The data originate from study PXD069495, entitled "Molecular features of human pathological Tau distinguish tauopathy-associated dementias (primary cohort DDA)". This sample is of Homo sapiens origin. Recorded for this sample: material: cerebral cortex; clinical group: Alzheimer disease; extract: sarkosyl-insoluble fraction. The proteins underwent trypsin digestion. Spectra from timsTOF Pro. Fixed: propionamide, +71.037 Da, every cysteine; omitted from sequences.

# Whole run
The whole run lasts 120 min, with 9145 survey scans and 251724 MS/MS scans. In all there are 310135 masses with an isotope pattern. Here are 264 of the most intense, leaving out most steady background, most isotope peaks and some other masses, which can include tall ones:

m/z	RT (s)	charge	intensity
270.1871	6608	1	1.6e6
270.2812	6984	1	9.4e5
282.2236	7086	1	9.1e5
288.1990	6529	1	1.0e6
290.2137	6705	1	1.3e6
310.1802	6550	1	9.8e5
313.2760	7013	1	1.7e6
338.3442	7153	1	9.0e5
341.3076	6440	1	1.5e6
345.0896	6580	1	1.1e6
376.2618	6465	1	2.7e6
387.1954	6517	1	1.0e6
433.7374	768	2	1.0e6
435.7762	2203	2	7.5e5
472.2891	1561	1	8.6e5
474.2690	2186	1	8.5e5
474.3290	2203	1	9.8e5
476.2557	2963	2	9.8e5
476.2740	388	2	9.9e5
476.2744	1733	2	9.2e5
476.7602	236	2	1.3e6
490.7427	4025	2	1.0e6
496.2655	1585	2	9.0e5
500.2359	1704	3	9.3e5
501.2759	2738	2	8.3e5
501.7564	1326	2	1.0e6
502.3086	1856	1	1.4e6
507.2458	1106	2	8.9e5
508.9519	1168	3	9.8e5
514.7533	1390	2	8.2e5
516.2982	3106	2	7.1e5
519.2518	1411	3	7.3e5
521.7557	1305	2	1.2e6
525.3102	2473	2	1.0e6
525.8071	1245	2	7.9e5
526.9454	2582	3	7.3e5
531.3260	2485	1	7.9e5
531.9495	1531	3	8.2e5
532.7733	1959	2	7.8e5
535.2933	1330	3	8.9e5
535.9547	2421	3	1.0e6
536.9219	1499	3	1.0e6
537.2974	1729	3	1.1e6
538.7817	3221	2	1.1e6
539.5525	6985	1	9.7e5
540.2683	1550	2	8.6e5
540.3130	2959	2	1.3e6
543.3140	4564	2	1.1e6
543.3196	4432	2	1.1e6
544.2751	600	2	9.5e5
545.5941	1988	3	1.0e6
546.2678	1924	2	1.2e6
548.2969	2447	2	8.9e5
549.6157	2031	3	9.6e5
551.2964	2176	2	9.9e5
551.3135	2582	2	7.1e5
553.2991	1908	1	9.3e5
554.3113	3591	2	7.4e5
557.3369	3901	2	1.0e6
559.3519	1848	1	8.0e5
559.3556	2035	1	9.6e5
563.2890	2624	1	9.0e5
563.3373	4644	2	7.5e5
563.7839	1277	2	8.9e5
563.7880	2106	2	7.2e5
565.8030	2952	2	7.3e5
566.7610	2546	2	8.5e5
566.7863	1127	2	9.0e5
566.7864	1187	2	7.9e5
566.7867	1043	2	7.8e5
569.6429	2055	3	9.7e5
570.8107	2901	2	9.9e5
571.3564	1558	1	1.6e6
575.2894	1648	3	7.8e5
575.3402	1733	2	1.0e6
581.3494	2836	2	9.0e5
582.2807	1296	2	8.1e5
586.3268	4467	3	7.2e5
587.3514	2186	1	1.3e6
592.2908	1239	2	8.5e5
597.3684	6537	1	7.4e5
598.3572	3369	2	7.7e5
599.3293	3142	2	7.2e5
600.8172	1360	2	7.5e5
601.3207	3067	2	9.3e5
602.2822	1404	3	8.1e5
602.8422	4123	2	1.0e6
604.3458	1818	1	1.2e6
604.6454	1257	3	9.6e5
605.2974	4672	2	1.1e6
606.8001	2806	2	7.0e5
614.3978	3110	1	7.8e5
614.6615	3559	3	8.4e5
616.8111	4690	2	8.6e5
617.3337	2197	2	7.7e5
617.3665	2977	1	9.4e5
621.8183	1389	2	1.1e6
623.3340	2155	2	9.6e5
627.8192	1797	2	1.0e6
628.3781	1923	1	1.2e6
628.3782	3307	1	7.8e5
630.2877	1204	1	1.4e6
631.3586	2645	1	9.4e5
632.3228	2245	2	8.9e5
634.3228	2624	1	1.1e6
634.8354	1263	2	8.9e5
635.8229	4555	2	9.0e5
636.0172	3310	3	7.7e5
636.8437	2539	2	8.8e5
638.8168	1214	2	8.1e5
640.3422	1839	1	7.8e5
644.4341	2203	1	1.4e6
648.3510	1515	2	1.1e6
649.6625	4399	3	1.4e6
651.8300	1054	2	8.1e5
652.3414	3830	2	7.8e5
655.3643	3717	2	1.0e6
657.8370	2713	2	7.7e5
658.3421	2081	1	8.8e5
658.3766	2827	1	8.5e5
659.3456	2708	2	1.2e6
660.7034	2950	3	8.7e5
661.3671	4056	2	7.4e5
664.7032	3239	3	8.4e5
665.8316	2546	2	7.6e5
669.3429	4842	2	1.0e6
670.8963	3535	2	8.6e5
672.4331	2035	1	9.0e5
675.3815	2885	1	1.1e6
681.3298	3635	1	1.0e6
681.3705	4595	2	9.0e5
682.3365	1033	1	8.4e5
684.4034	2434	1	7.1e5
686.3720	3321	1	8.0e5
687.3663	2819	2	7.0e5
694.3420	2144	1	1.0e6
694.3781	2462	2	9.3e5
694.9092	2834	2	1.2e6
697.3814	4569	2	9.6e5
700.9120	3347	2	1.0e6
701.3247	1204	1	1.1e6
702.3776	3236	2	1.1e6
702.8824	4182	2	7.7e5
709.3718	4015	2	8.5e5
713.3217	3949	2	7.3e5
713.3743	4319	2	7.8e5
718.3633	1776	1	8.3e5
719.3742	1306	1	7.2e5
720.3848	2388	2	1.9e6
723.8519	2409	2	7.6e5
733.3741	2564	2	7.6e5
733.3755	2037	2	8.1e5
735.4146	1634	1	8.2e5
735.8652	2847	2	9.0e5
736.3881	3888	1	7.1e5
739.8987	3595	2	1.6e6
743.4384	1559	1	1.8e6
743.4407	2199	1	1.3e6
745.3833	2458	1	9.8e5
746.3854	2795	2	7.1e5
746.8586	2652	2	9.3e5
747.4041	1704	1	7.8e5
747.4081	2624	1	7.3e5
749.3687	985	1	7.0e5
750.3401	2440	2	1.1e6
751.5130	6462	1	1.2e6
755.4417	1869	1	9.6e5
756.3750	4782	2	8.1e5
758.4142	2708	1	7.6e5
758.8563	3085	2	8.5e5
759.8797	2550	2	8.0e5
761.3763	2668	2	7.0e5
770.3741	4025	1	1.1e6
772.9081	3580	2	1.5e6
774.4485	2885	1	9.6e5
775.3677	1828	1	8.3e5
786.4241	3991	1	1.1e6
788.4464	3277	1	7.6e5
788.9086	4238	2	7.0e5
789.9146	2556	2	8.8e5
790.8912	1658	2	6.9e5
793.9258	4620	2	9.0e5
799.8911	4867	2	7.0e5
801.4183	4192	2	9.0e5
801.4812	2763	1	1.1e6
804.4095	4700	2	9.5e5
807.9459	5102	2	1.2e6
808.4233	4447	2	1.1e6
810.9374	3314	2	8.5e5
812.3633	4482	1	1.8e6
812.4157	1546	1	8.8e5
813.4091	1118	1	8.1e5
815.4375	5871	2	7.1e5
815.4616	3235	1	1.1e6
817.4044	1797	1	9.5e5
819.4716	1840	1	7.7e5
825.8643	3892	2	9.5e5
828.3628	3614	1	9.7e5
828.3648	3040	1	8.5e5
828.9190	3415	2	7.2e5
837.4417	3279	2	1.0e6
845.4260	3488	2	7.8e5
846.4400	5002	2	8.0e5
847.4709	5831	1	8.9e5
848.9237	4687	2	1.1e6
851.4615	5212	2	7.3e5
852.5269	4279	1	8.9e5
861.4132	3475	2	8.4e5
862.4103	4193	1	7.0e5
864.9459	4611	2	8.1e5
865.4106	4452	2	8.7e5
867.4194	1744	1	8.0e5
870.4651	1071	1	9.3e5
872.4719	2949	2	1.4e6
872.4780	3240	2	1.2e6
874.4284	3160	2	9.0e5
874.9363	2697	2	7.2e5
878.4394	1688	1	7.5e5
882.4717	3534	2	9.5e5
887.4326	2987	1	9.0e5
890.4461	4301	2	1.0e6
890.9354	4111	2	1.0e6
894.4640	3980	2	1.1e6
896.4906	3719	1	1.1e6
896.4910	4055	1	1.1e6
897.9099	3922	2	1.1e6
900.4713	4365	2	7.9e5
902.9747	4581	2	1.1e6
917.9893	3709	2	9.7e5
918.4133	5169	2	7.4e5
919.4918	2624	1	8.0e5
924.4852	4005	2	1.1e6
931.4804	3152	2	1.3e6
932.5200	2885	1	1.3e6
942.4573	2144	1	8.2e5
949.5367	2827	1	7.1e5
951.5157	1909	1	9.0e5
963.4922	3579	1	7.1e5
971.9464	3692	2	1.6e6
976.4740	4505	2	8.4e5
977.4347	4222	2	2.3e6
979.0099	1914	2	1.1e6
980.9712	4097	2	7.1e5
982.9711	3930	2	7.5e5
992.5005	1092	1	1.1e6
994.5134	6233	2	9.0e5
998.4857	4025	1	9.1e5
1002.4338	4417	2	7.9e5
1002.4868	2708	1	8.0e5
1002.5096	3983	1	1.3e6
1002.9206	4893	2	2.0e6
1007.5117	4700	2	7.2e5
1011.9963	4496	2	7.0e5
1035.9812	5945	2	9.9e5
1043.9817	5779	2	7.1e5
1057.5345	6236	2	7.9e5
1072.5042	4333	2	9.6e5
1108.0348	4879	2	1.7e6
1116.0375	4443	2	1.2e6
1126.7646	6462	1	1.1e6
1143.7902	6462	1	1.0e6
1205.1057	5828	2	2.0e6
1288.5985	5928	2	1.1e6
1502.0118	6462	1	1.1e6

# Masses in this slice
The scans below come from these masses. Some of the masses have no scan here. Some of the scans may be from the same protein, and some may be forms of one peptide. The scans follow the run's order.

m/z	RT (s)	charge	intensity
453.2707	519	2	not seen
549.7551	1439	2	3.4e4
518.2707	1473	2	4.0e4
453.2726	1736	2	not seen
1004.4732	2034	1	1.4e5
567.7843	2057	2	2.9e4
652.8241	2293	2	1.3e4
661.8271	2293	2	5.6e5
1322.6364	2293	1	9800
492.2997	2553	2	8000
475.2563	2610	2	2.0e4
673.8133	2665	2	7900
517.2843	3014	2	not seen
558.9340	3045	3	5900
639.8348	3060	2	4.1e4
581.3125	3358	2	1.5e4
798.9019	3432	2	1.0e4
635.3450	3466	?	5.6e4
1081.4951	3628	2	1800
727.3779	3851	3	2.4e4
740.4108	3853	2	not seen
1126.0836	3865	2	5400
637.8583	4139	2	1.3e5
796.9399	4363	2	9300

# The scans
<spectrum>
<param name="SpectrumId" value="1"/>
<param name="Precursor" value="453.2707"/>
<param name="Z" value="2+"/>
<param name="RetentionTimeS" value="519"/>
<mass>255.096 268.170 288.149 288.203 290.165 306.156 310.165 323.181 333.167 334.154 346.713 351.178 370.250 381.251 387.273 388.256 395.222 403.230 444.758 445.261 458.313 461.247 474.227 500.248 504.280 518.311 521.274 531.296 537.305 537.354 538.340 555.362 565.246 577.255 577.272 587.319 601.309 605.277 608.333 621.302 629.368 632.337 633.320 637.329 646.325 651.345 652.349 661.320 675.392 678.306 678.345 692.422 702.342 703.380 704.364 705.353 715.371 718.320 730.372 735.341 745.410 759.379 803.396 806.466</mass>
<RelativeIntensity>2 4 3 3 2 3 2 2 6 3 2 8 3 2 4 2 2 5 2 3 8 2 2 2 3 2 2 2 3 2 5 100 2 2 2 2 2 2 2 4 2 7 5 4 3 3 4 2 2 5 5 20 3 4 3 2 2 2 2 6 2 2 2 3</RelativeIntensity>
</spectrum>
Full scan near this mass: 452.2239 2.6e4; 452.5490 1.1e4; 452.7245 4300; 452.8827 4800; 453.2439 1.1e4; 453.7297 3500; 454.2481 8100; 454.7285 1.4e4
Best hit: VNHPAVLR [near certain, 99%]
Protein: Deoxyribose-phosphate aldolase (DERA, Q9Y315)
Peak annotations: 288.203 (y2); 306.156 (internal-HPA); 323.181 (a3); 333.167 (b3-H2O); 334.154 (b3-NH3); 346.713 (y6++); 351.178 (b3); 370.250 (y3-NH3); 381.251 (internal-PAVL); 387.273 (y3); 395.222 (y7-NH3++); 444.758 (precursor-NH3++); 458.313 (y4); 538.340 (y5-NH3); 555.362 (y5); 601.309 (b6-NH3); 675.392 (y6-NH3); 692.422 (y6); 806.466 (y7)

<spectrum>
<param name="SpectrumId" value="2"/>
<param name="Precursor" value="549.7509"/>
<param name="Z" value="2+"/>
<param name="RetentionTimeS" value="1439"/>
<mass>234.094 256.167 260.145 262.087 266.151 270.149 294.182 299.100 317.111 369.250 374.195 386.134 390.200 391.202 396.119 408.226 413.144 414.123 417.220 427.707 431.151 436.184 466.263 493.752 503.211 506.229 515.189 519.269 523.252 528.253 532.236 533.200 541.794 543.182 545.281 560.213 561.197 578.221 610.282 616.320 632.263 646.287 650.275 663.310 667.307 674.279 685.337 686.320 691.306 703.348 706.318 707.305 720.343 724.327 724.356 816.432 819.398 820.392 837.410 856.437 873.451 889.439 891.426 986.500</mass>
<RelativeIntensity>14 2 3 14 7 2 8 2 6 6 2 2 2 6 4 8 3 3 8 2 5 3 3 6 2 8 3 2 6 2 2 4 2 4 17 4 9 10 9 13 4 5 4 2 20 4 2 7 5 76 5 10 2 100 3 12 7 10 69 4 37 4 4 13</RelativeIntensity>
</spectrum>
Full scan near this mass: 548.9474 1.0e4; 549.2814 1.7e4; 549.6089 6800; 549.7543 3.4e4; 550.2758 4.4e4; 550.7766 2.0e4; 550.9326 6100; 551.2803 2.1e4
Best hit: SCLGGSDNFK [near certain, 99%]
Protein: Prostaglandin E synthase 3 (PTGES3, Q15185)
Peak annotations: 234.094 (a2); 262.087 (b2); 294.182 (y2); 299.100 (internal-SDN-H2O); 317.111 (internal-SDN); 391.202 (y3-NH3); 408.226 (y3); 506.229 (y9++); 523.252 (y4); 610.282 (y5); 650.275 (y6-NH3); 667.307 (y6); 706.318 (y7-H2O); 707.305 (y7-NH3); 724.327 (y7); 819.398 (y8-H2O); 820.392 (y8-NH3); 837.410 (y8)

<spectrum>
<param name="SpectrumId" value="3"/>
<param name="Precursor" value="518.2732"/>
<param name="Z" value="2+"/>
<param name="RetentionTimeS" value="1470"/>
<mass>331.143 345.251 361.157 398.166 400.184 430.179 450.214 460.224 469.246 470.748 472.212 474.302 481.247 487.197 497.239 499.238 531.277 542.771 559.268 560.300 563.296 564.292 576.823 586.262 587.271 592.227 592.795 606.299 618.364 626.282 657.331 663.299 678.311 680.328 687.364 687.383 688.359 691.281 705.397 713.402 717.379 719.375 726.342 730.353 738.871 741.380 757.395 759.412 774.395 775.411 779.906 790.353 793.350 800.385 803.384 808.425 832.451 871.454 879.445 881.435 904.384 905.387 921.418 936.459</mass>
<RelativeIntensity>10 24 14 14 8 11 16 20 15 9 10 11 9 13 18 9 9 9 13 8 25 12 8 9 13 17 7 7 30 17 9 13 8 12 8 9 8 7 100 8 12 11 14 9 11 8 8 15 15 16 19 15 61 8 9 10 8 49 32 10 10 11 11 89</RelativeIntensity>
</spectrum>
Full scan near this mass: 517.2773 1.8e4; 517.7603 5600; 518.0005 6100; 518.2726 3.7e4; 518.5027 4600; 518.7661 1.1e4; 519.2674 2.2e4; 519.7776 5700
Best hit: VGCSCVVVK [near certain, 99%]
Protein: Small ribosomal subunit protein eS12 (RPS12, P25398)
Peak annotations: 331.143 (b3); 345.251 (y3); 460.224 (y8-NH3++); 592.227 (b5); 618.364 (y5); 663.299 (a6); 687.383 (y6-H2O); 688.359 (y6-NH3); 691.281 (b6); 705.397 (y6); 790.353 (b7); 879.445 (y7); 936.459 (y8)

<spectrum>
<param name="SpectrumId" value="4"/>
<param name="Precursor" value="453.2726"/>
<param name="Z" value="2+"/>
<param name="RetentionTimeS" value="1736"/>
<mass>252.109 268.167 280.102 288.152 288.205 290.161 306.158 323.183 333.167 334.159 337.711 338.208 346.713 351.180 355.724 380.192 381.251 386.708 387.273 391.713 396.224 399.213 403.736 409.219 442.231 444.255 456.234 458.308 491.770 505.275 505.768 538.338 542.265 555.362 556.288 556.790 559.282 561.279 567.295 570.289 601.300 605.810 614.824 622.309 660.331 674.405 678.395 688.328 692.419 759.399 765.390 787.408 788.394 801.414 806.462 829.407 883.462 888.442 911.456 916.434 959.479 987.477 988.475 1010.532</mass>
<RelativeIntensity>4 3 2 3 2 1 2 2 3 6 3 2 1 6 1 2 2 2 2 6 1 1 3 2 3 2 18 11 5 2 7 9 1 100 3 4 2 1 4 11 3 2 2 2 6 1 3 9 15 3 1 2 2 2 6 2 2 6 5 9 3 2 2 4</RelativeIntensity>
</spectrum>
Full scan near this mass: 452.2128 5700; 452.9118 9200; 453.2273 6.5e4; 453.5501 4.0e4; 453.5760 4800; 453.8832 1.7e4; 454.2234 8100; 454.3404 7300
Same precursor as scan 1, but 20 min later. The peaks in common include that scan's b3, y2, y3, y4, y5, y6, y6++ and y7.
Best hit: VNHPAVLR [near certain, 99%]
Protein: Deoxyribose-phosphate aldolase (DERA, Q9Y315)
Peak annotations: 252.109 (internal-NH); 268.167 (internal-PAV); 288.205 (y2); 306.158 (internal-HPA); 323.183 (a3); 333.167 (b3-H2O); 346.713 (y6++); 351.180 (b3); 381.251 (internal-PAVL); 387.273 (y3); 403.736 (y7++); 458.308 (y4); 538.338 (y5-NH3); 555.362 (y5); 601.300 (b6-NH3); 692.419 (y6); 806.462 (y7)

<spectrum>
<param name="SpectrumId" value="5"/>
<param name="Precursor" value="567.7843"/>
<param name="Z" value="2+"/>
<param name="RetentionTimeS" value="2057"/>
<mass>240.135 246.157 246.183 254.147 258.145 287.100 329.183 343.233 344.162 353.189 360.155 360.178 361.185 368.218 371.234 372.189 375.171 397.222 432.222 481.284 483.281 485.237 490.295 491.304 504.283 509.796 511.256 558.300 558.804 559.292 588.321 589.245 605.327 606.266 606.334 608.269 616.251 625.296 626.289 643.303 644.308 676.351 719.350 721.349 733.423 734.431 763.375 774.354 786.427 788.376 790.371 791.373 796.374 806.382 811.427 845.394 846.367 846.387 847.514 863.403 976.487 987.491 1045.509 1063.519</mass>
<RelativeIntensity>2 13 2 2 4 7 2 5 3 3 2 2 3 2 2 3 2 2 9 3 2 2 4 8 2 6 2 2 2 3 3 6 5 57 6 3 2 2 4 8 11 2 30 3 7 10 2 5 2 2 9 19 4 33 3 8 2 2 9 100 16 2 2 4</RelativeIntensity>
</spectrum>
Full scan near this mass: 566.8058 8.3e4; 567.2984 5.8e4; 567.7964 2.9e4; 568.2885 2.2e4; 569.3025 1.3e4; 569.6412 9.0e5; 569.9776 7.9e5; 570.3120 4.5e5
Best hit: ASIGSLCADAR [near certain, 99%]
Protein: Myelin proteolipid protein (PLP1, P60201)
Peak annotations: 240.135 (internal-SIG-H2O); 246.157 (y2); 254.147 (b3-H2O); 258.145 (internal-SIG); 329.183 (b4); 360.178 (y6++); 361.185 (y3); 375.171 (internal-SLC); 432.222 (y4); 589.245 (y5-NH3); 606.266 (y5); 719.350 (y6); 788.376 (y7-H2O); 806.382 (y7); 845.394 (y8-H2O); 863.403 (y8); 976.487 (y9); 1045.509 (y10-H2O); 1063.519 (y10)

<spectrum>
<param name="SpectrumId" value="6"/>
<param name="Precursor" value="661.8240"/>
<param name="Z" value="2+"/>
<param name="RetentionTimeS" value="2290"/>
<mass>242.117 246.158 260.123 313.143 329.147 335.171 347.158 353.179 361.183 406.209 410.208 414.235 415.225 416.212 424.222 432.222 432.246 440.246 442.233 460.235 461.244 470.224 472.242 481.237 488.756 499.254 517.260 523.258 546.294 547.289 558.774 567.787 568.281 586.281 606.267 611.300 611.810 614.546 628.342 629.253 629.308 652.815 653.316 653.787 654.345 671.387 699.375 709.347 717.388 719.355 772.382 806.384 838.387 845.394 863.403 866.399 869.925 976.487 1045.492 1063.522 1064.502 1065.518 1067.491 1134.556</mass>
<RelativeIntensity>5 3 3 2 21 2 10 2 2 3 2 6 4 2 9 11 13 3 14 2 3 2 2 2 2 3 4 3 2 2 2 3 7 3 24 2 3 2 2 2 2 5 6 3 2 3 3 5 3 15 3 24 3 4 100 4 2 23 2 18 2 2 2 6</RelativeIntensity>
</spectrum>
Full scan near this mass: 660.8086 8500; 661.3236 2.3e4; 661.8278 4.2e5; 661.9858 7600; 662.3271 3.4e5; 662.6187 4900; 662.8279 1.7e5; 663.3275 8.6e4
Against scan 5, this peptide measures about 188.08 Da heavier. The peaks in common include scan 5's y3, y4, y5, y6, y7, y8, y9 and y10. Moved by the same mass: scan 5's b4 to 517.260 (b6 here).
Best hit: TSASIGSLCADAR [near certain, 99%]
Protein: Myelin proteolipid protein (PLP1, P60201)
Peak annotations: 242.117 (b3-H2O); 246.158 (y2); 260.123 (b3); 329.147 (b4-H2O); 347.158 (b4); 361.183 (y3); 432.222 (y4); 432.246 (a5); 442.233 (b5-H2O); 460.235 (b5); 488.756 (y9++); 499.254 (b6-H2O); 517.260 (b6); 523.258 (y10-H2O++); 558.774 (y11-H2O++); 567.787 (y11++); 586.281 (b7-H2O); 606.267 (y5); 611.300 (y12++); 652.815 (precursor-H2O++); 653.316 (precursor-NH3++); 699.375 (b8-H2O); 717.388 (b8); 719.355 (y6); 806.384 (y7); 845.394 (y8-H2O); 863.403 (y8); 976.487 (y9); 1045.492 (y10-H2O); 1063.522 (y10); 1134.556 (y11)

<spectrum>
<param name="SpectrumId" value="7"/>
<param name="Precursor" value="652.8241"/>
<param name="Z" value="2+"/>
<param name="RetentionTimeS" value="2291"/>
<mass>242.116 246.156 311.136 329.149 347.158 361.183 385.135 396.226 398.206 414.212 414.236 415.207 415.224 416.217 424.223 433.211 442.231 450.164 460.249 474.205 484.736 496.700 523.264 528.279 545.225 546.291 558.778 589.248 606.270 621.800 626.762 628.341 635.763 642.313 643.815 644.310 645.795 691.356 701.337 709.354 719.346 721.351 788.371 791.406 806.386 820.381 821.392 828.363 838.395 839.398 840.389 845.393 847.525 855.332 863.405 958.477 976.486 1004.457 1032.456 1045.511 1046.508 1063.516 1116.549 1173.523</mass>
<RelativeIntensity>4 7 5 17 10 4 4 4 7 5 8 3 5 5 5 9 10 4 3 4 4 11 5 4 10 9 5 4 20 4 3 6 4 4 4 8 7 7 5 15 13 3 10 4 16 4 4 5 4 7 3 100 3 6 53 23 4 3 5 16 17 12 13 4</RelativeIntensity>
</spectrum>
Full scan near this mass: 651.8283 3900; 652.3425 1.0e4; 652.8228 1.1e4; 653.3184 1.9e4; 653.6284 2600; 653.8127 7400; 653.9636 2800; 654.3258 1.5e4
Best hit: TSAS(-18.01)IGSLCADAR [toss-up, 45%]; alternatively TSASIGS(-18.01)LCADAR [long shot, 35%]
Protein: Myelin proteolipid protein (PLP1, P60201), if the peptide is right
Peak annotations, assuming the first: 242.116 (b3-H2O); 246.156 (y2); 311.136 (b4-H2O); 329.149 (b4); 361.183 (y3); 414.212 (y4-H2O); 414.236 (a5); 424.223 (b5-H2O); 442.231 (b5); 474.205 (internal-LCAD); 523.264 (y10++); 558.778 (y11++); 589.248 (y5-NH3); 606.270 (y5); 643.815 (precursor-H2O++); 644.310 (precursor-NH3++); 701.337 (y6-H2O); 719.346 (y6); 788.371 (y7-H2O); 806.386 (y7); 845.393 (y8-H2O); 863.405 (y8); 958.477 (y9-H2O); 976.486 (y9); 1045.511 (y10); 1046.508 (y10 iso1); 1116.549 (y11)

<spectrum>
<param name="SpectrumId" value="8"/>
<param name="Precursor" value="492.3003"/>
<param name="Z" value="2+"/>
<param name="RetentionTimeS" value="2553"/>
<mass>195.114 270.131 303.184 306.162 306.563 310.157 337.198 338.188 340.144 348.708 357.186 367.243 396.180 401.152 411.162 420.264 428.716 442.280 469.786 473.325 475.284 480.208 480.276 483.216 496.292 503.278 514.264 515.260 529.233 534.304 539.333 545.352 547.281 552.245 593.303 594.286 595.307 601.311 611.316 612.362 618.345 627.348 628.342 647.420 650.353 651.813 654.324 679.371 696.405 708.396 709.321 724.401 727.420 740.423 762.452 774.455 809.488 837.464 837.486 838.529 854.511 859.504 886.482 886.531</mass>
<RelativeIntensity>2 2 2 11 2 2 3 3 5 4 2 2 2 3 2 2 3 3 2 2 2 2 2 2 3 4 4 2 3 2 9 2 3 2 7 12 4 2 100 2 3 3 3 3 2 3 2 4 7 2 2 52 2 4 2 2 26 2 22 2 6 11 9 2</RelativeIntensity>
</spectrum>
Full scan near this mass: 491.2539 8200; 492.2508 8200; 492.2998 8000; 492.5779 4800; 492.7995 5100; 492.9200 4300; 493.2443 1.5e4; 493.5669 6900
Best hit: PIREDLLK [near certain, 98%]
Protein: Deoxyribose-phosphate aldolase (DERA, Q9Y315)
Peak annotations: 306.162 (b5++); 367.243 (b3); 496.292 (b4); 514.264 (internal-IRED); 593.303 (b5-H2O); 594.286 (b5-NH3); 611.316 (b5); 696.405 (a6); 724.401 (b6); 809.488 (a7); 837.486 (b7); 886.531 (y7)

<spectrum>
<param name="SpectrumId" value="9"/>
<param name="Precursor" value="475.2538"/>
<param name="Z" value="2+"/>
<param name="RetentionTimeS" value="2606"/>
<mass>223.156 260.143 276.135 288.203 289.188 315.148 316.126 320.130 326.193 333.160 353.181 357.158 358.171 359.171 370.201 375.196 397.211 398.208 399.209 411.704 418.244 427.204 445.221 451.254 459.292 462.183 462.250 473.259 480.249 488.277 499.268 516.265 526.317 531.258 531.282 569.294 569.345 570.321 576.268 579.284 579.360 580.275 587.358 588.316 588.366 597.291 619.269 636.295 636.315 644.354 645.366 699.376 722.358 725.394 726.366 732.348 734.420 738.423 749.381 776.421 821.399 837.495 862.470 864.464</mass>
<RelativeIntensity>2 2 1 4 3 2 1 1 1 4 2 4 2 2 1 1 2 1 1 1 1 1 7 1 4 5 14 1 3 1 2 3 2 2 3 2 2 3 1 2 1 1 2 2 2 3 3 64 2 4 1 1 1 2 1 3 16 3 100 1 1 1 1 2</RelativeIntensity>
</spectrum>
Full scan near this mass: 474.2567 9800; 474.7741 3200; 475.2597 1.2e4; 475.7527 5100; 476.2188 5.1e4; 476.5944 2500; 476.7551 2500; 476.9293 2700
Best hit: SILCCLR [near certain, 98%]
Protein: Prostaglandin E synthase 3 (PTGES3, Q15185)
Peak annotations: 288.203 (y2); 375.196 (y5++); 445.221 (y3-NH3); 462.183 (internal-LCC); 462.250 (y3); 619.269 (y4-NH3); 636.295 (y4); 732.348 (y5-NH3); 749.381 (y5); 862.470 (y6)

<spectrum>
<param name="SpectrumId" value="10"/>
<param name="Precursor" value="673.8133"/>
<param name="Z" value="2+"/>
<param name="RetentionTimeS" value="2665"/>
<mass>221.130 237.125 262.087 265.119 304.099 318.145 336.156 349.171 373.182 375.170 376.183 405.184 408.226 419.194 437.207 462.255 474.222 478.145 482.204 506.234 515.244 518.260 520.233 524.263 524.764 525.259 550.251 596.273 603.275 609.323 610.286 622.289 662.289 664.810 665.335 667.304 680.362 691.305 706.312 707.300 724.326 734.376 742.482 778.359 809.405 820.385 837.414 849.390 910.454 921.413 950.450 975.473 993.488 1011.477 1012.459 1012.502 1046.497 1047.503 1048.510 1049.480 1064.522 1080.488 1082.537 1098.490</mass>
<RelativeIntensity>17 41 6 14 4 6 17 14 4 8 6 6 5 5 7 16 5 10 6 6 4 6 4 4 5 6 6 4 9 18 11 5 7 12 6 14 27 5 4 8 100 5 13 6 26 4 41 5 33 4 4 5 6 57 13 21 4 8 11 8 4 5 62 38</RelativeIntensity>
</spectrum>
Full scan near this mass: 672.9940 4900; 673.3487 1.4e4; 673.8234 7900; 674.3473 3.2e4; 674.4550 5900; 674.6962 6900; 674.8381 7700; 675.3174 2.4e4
Relative to scan 2, the neutral mass is about 248.12 Da heavier. Recurring here: that scan's y3, y5, y6, y7, y8 and y9++.
Best hit: TFSCLGGSDNFK [near certain, 99%]
Protein: Prostaglandin E synthase 3 (PTGES3, Q15185)
Peak annotations: 221.130 (a2); 318.145 (b3-H2O); 336.156 (b3); 375.170 (internal-SCL); 408.226 (y3); 506.234 (y9++); 610.286 (y5); 664.810 (precursor-H2O++); 667.304 (y6); 706.312 (y7-H2O); 707.300 (y7-NH3); 724.326 (y7); 820.385 (y8-NH3); 837.414 (y8); 1080.488 (y10-H2O); 1098.490 (y10)

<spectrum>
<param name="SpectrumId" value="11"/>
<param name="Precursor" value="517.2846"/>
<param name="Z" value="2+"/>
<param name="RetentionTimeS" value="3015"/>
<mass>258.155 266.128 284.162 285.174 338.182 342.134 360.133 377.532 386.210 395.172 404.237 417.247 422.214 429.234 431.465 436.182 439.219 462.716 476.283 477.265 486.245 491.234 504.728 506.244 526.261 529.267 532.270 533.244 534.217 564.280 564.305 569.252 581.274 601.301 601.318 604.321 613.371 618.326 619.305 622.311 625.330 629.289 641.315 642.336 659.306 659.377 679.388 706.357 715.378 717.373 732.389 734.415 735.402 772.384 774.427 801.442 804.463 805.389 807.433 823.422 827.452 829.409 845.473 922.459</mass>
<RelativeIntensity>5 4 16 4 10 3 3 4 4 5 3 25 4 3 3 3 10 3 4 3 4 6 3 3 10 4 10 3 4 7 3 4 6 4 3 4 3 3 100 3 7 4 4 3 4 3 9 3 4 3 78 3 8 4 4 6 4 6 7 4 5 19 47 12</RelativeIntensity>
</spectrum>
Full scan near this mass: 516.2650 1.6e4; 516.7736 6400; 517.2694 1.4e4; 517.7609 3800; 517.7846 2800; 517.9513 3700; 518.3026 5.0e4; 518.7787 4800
Best hit: STLLSDIER [near certain, 99%]
Protein: Deoxyribose-phosphate aldolase (DERA, Q9Y315)
Peak annotations: 284.162 (b3-H2O); 417.247 (y3); 429.234 (internal-LLSD); 532.270 (y4); 619.305 (y5); 732.389 (y6); 845.473 (y7)

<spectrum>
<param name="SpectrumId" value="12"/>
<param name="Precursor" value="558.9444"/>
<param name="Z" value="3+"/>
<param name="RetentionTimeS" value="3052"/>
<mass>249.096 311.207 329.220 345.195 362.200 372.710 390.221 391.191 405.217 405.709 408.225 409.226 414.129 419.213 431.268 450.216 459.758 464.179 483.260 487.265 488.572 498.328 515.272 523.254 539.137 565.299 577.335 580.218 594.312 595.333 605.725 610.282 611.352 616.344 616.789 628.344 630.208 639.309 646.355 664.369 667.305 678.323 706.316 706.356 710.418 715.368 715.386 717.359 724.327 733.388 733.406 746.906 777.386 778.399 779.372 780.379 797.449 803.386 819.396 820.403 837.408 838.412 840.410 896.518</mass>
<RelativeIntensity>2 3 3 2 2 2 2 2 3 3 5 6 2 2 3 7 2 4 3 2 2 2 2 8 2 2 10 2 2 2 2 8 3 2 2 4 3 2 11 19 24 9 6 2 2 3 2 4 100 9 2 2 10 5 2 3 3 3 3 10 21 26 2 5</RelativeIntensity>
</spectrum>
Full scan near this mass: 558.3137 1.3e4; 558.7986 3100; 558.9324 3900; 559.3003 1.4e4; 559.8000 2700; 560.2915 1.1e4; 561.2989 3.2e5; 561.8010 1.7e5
Against scan 10, this peptide measures about 328.20 Da heavier. Recurring here: scan 10's y3, y5, y6, y7 and y8. Shifted by that mass: scan 10's b3 to 664.369 (b6 here).
Best hit: SKLTFSCLGGSDNFK [near certain, 99%]
Protein: Prostaglandin E synthase 3 (PTGES3, Q15185)
Peak annotations: 311.207 (b3-H2O); 329.220 (b3); 391.191 (y3-NH3); 408.225 (y3); 419.213 (y8++); 464.179 (internal-SDNF); 523.254 (y4); 577.335 (b5); 610.282 (y5); 646.355 (b6-H2O); 664.369 (b6); 667.305 (y6); 706.316 (y7-H2O); 724.327 (y7); 819.396 (y8-H2O); 820.403 (b7-H2O); 837.408 (y8); 838.412 (b7)

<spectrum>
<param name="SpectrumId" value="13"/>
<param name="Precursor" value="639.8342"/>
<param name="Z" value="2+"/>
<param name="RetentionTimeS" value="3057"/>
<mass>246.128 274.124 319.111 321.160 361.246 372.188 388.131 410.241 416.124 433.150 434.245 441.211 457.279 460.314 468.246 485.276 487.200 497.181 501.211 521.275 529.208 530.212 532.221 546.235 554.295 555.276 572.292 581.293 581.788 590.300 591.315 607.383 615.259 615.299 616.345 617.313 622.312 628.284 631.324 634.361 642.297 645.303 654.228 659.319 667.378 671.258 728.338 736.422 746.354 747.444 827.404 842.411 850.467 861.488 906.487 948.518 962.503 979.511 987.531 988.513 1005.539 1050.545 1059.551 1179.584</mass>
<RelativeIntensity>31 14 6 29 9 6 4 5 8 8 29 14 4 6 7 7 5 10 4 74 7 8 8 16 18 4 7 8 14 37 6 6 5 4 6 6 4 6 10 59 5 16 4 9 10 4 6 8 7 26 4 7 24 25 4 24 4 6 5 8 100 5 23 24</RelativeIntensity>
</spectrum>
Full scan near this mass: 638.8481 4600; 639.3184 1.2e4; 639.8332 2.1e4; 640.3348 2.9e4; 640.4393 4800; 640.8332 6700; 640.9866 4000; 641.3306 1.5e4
Best hit: VCGSNLLSICK [near certain, 99%]
Protein: Myelin proteolipid protein (PLP1, P60201)
Peak annotations: 246.128 (a2); 274.124 (b2); 321.160 (y2); 372.188 (internal-GSNL); 433.150 (internal-CGSN); 434.245 (y3); 521.275 (y4); 532.221 (b5); 581.293 (y10-H2O++); 581.788 (y10-NH3++); 590.300 (y10++); 616.345 (y5-H2O); 628.284 (b6-NH3); 631.324 (precursor-NH3++); 634.361 (y5); 645.303 (b6); 747.444 (y6); 827.404 (b8-H2O); 861.488 (y7); 948.518 (y8); 987.531 (y9-H2O); 988.513 (y9-NH3); 1005.539 (y9); 1179.584 (y10)

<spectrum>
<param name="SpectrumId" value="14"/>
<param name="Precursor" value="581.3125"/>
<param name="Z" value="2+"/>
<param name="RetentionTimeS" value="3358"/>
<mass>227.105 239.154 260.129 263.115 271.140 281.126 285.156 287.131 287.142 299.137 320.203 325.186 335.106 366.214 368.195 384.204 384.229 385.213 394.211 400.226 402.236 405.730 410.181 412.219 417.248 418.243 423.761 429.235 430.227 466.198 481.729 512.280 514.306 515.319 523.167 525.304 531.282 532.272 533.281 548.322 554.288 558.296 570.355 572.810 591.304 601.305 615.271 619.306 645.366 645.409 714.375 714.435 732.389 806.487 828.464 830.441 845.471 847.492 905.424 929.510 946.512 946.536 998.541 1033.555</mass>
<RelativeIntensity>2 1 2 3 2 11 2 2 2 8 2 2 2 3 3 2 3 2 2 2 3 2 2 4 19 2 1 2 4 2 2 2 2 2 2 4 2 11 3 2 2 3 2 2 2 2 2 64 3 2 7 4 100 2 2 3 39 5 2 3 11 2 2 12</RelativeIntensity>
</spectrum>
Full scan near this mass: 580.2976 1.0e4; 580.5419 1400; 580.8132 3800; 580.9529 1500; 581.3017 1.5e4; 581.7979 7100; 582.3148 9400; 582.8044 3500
Against scan 11, the neutral mass is about 128.06 Da heavier. Recurring here: that scan's y3, y4, y5, y6 and y7.
Best hit: GASTLLSDIER [near certain, 99%]
Protein: Deoxyribose-phosphate aldolase (DERA, Q9Y315)
Peak annotations: 287.131 (y2-NH3); 299.137 (b4-H2O); 400.226 (y3-NH3); 402.236 (a5); 412.219 (b5-H2O); 417.248 (y3); 429.235 (internal-LLSD); 430.227 (b5); 525.304 (b6-H2O); 532.272 (y4); 601.305 (y5-H2O); 619.306 (y5); 714.375 (y6-H2O); 732.389 (y6); 845.471 (y7); 929.510 (y8-NH3); 946.512 (y8); 1033.555 (y9)

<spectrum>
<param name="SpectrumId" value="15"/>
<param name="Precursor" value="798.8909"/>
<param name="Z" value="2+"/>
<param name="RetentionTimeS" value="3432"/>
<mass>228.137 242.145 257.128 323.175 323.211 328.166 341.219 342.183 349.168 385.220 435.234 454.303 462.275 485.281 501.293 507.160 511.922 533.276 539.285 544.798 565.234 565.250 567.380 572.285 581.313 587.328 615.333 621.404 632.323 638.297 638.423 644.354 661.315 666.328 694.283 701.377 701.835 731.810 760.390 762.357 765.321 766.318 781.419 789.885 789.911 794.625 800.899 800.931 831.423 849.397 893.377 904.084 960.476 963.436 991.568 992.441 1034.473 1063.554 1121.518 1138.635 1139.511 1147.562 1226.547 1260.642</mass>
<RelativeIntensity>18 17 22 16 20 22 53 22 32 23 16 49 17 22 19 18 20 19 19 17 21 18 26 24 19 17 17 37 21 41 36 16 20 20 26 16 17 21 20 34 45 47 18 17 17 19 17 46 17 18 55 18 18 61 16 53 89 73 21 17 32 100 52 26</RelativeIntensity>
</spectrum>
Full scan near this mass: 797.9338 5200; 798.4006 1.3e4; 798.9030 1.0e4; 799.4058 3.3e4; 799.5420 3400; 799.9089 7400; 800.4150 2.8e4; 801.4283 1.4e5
Best hit: TLGVSFVQAESECR [near certain, 99%]
Protein: Coiled-coil domain-containing protein 22 (CCDC22, O60826)
Peak annotations: 349.168 (y2); 565.234 (y4); 587.328 (b6-H2O); 694.283 (y5); 765.321 (y6); 789.885 (precursor-H2O++); 893.377 (y7); 992.441 (y8); 1121.518 (y9-H2O); 1139.511 (y9); 1226.547 (y10)

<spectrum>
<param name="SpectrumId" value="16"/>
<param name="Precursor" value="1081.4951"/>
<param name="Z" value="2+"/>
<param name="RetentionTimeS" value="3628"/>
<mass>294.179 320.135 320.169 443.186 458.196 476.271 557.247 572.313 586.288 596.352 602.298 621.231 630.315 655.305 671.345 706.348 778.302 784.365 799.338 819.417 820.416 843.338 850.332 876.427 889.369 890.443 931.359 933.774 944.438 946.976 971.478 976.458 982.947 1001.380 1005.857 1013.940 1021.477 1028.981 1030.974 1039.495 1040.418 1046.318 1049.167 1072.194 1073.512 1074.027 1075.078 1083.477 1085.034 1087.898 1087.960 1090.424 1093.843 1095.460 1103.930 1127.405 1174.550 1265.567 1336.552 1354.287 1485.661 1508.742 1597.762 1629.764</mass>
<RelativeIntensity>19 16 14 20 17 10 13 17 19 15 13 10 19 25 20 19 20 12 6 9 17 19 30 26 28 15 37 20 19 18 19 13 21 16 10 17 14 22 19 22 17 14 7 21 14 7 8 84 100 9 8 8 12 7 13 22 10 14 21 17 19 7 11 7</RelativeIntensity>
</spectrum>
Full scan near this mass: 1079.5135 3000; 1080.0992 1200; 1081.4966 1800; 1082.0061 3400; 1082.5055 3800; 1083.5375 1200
Best hit: (-17.03)-QAHLCVLASNCDEPM(+15.99)YVK [very likely, 90%]
Protein: Small ribosomal subunit protein eS12 (RPS12, P25398)
Peak annotations: 320.135 (b3); 706.348 (b6); 819.417 (b7); 890.443 (b8); 1073.512 (b10-H2O); 1265.567 (b11)

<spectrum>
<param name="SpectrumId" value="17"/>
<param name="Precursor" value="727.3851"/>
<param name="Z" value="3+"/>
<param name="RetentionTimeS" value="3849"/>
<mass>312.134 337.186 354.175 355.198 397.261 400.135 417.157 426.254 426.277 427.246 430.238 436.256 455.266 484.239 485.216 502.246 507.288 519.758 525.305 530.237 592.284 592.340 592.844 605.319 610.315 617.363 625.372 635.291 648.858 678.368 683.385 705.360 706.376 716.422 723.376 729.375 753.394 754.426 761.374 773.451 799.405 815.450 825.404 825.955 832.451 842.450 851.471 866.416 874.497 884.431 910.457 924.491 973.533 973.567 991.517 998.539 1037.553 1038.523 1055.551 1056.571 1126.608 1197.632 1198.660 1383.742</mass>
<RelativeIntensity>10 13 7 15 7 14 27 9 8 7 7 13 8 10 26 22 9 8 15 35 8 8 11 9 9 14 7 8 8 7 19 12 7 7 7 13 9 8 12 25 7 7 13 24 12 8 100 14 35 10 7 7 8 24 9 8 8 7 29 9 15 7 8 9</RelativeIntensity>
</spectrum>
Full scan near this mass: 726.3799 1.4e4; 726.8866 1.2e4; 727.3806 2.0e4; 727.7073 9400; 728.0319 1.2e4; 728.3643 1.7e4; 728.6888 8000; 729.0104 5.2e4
Best hit: AGCNIPVASVAAGFPAGQTHLK [near certain, 99%]
Protein: Deoxyribose-phosphate aldolase (DERA, Q9Y315)
Peak annotations: 354.175 (internal-PAGQ); 355.198 (internal-PVAS); 397.261 (y3); 400.135 (b4-NH3); 417.157 (b4); 502.246 (a5); 525.305 (internal-PVASVA); 530.237 (b5); 592.284 (internal-PAGQTH); 648.858 (y13++); 683.385 (y6); 754.426 (y7); 825.955 (y17++); 851.471 (y8); 866.416 (b9-H2O); 884.431 (b9); 998.539 (y9); 1037.553 (y10-H2O); 1038.523 (y10-NH3); 1055.551 (y10); 1126.608 (y11); 1197.632 (y12); 1383.742 (y14)

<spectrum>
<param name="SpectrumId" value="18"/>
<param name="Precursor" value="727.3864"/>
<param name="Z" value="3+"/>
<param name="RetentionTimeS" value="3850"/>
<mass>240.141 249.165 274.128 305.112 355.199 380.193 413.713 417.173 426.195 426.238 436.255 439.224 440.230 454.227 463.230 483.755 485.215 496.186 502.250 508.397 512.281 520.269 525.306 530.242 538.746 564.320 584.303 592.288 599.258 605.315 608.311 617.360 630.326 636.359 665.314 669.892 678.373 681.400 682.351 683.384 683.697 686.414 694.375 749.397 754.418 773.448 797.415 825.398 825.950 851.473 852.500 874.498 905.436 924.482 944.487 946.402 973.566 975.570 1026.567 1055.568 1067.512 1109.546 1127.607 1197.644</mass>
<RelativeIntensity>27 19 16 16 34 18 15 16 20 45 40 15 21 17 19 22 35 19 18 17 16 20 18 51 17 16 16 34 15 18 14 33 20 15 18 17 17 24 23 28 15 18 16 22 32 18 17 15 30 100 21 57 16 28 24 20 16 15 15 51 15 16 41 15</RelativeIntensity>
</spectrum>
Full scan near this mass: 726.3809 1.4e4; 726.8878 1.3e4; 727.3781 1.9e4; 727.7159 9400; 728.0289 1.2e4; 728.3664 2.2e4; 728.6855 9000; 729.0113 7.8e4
The same precursor as scan 17 and at about the same time. Recurring here: that scan's b5, y6, y7, y8, y10, y12 and y17++.
Best hit: AGCNIPVASVAAGFPAGQTHLK [very likely, 90%]
Protein: Deoxyribose-phosphate aldolase (DERA, Q9Y315)
Peak annotations: 355.199 (internal-PVAS); 426.238 (y8++); 525.306 (internal-PVASVA); 530.242 (b5); 592.288 (internal-PAGQTH); 683.384 (y6); 754.418 (y7); 825.950 (y17++); 851.473 (y8); 1055.568 (y10); 1197.644 (y12)

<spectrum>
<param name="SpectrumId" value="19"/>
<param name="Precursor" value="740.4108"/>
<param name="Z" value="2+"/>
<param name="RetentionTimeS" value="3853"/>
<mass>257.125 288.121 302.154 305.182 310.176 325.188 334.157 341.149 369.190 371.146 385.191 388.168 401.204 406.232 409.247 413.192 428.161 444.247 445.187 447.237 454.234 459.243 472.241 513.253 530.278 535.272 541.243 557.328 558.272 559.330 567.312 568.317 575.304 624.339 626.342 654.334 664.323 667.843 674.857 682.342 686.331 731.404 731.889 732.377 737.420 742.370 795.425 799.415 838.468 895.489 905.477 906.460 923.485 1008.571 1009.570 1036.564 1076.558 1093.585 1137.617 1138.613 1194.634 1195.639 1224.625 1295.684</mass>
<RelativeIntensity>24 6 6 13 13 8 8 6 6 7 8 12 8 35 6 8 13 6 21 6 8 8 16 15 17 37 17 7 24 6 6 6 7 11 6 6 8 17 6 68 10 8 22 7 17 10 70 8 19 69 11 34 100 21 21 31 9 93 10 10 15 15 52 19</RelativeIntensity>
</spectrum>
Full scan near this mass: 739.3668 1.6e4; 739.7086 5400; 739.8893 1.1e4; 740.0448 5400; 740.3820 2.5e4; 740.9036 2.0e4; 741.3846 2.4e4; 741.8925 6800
Best hit: LATGELGTLTNVYK [near certain, 99%]
Protein: Deoxyribose-phosphate aldolase (DERA, Q9Y315)
Peak annotations: 288.121 (internal-TGE); 310.176 (y2); 325.188 (b4-H2O); 401.204 (internal-TGEL); 409.247 (y3); 444.247 (a5); 454.234 (b5-H2O); 472.241 (b5); 567.312 (b6-H2O); 624.339 (y5); 674.857 (y13-H2O++); 731.404 (precursor-H2O++); 731.889 (precursor-NH3++); 737.420 (y6); 838.468 (y7); 895.489 (y8); 1008.571 (y9); 1009.570 (y9 iso1); 1137.617 (y10); 1138.613 (y10 iso1); 1194.634 (y11); 1195.639 (y11 iso1); 1295.684 (y12)

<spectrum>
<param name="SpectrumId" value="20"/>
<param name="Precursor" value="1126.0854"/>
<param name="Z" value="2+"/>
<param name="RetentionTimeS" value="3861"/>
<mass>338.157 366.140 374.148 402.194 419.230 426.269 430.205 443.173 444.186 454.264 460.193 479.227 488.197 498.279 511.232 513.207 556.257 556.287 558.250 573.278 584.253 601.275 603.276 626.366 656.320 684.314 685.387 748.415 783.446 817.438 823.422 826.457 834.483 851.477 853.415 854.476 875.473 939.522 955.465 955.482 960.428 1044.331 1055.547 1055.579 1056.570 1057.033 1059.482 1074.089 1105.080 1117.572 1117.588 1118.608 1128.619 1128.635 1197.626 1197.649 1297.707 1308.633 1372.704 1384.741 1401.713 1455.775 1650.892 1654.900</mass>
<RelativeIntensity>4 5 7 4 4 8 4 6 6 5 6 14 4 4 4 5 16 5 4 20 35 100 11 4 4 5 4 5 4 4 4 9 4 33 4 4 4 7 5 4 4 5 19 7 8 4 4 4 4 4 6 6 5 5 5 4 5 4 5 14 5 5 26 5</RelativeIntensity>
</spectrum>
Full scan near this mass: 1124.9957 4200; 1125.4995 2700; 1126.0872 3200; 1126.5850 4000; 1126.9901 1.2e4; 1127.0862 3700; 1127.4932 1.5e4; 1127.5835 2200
Against scan 18, this peptide measures about 71.02 Da heavier. The peaks in common include scan 18's y8, y10 and y12. Moved by the same mass: scan 18's b5 to 601.275 (b6 here).
Best hit: AAGCNIPVASVAAGFPAGQTHLK [very likely, 90%]
Protein: Deoxyribose-phosphate aldolase (DERA, Q9Y315)
Peak annotations: 374.148 (b4); 454.264 (internal-PVASV); 460.193 (a5); 488.197 (b5); 573.278 (a6); 584.253 (b6-NH3); 601.275 (b6); 626.366 (y5); 817.438 (y17-NH3++); 851.477 (y8); 939.522 (y19++); 955.465 (b10); 1055.547 (y10); 1117.572 (precursor-NH3++); 1197.626 (y12); 1650.892 (y17)

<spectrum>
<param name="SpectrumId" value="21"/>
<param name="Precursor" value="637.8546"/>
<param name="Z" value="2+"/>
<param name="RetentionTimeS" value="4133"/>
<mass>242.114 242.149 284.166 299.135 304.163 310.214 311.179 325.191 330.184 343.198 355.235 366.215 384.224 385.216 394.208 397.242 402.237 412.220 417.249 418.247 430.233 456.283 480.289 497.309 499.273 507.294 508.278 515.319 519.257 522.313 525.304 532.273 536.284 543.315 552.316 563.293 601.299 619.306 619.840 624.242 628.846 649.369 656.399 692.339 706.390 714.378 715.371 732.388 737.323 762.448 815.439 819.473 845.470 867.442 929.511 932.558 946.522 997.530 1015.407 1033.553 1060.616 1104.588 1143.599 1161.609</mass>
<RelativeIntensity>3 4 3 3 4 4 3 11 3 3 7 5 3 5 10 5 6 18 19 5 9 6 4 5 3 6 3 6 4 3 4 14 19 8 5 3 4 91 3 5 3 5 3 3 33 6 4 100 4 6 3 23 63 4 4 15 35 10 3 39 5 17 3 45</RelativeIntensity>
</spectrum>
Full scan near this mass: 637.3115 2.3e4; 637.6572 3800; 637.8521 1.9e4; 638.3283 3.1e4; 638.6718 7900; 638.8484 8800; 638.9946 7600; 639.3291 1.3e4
Against scan 14, the neutral mass is about 113.08 Da heavier. Recurring here: that scan's y3, y4, y5, y6, y7, y8 and y9. Moved by the same mass: that scan's b5 to 543.315 (b6 here).
Best hit: IGASTLLSDIER [near certain, 99%]
Protein: Deoxyribose-phosphate aldolase (DERA, Q9Y315)
Peak annotations: 242.149 (b3); 304.163 (y2); 402.237 (a5); 412.220 (b5-H2O); 417.249 (y3); 430.233 (b5); 508.278 (y9-H2O++); 515.319 (a6); 525.304 (b6-H2O); 532.273 (y4); 543.315 (b6); 601.299 (y5-H2O); 619.306 (y5); 628.846 (precursor-H2O++); 656.399 (b7); 714.378 (y6-H2O); 715.371 (y6-NH3); 732.388 (y6); 845.470 (y7); 929.511 (y8-NH3); 946.522 (y8); 1033.553 (y9); 1104.588 (y10); 1143.599 (y11-H2O); 1161.609 (y11)

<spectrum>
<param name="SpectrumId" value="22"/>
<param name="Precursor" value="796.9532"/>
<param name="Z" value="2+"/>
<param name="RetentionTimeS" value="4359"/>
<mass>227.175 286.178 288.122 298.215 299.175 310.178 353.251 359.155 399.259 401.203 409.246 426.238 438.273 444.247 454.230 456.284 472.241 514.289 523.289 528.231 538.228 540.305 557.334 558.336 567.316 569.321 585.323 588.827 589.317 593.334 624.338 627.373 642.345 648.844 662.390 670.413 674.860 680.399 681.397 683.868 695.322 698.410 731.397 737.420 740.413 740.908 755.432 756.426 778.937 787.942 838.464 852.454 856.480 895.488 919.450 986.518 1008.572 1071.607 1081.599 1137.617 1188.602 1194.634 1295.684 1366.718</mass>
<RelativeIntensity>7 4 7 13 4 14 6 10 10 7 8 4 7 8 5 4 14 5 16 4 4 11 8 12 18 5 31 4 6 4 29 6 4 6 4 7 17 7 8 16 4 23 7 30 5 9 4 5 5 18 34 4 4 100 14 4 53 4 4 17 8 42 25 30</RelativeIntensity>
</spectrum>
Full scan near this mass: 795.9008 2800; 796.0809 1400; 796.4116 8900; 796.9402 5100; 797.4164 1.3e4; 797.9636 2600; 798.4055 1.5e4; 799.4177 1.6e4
Relative to scan 19, this peptide measures about 113.08 Da heavier. Recurring here: that scan's y5, y6, y7, y8, y9, y10, y11 and y12. Moved by the same mass: that scan's b5 to 585.323 (b6 here).
Best hit: ILATGELGTLTNVYK [near certain, 99%]
Protein: Deoxyribose-phosphate aldolase (DERA, Q9Y315)
Peak annotations: 227.175 (b2); 286.178 (internal-LAT); 288.122 (internal-TGE); 298.215 (b3); 310.178 (y2); 359.155 (internal-ATGE); 399.259 (b4); 401.203 (internal-TGEL); 409.246 (y3); 438.273 (b5-H2O); 456.284 (b5); 523.289 (y4); 557.334 (a6); 567.316 (b6-H2O); 569.321 (y10++); 585.323 (b6); 588.827 (y11-H2O++); 589.317 (y11-NH3++); 624.338 (y5); 670.413 (a7); 674.860 (y13-H2O++); 680.399 (b7-H2O); 683.868 (y13++); 698.410 (b7); 731.397 (y14-H2O++); 737.420 (y6); 740.413 (y14++); 755.432 (b8); 787.942 (precursor-H2O++); 838.464 (y7); 856.480 (b9); 895.488 (y8); 1008.572 (y9); 1137.617 (y10); 1194.634 (y11); 1295.684 (y12); 1366.718 (y13)

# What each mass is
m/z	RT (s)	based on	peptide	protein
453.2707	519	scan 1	VNHPAVLR	DERA
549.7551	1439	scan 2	SCLGGSDNFK	PTGES3
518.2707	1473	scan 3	VGCSCVVVK	RPS12
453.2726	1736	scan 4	VNHPAVLR	DERA
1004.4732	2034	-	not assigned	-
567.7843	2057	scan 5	ASIGSLCADAR	PLP1
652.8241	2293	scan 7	TSAS(-18.01)IGSLCADAR (only a guess)	PLP1, if the peptide is right
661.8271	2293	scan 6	TSASIGSLCADAR	PLP1
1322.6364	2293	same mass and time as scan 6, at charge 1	TSASIGSLCADAR	PLP1
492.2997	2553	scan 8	PIREDLLK	DERA
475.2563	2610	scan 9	SILCCLR	PTGES3
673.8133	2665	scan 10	TFSCLGGSDNFK	PTGES3
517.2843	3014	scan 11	STLLSDIER	DERA
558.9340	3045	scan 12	SKLTFSCLGGSDNFK	PTGES3
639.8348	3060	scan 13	VCGSNLLSICK	PLP1
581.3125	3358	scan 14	GASTLLSDIER	DERA
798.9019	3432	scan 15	TLGVSFVQAESECR	CCDC22
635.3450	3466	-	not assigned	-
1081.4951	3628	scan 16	(-17.03)-QAHLCVLASNCDEPM(+15.99)YVK	RPS12
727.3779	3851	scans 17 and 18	AGCNIPVASVAAGFPAGQTHLK	DERA
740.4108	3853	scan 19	LATGELGTLTNVYK	DERA
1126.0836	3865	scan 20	AAGCNIPVASVAAGFPAGQTHLK	DERA
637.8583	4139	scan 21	IGASTLLSDIER	DERA
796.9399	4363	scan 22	ILATGELGTLTNVYK	DERA

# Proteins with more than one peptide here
- Scans 1, 4, 8, 11, 14, 17, 18, 19, 20, 21 and 22: 9 peptides of Deoxyribose-phosphate aldolase (DERA, Q9Y315). These scans cover residues 20-27, 78-85, 115-137, 190-204 and 288-299 of its 318 residues.
- Scans 2, 9, 10 and 12: 4 peptides of Prostaglandin E synthase 3 (PTGES3, Q15185). These scans cover residues 34-48 and 72-78 of its 160 residues.
- Scans 3 and 16: 2 peptides of Small ribosomal subunit protein eS12 (RPS12, P25398). These scans cover residues 46-63 and 104-112 of its 132 residues.
- Scans 5, 6 and 13: 3 peptides of Myelin proteolipid protein (PLP1, P60201). These scans cover residues 193-205 and 219-229 of its 277 residues. Scan 7 may belong here too.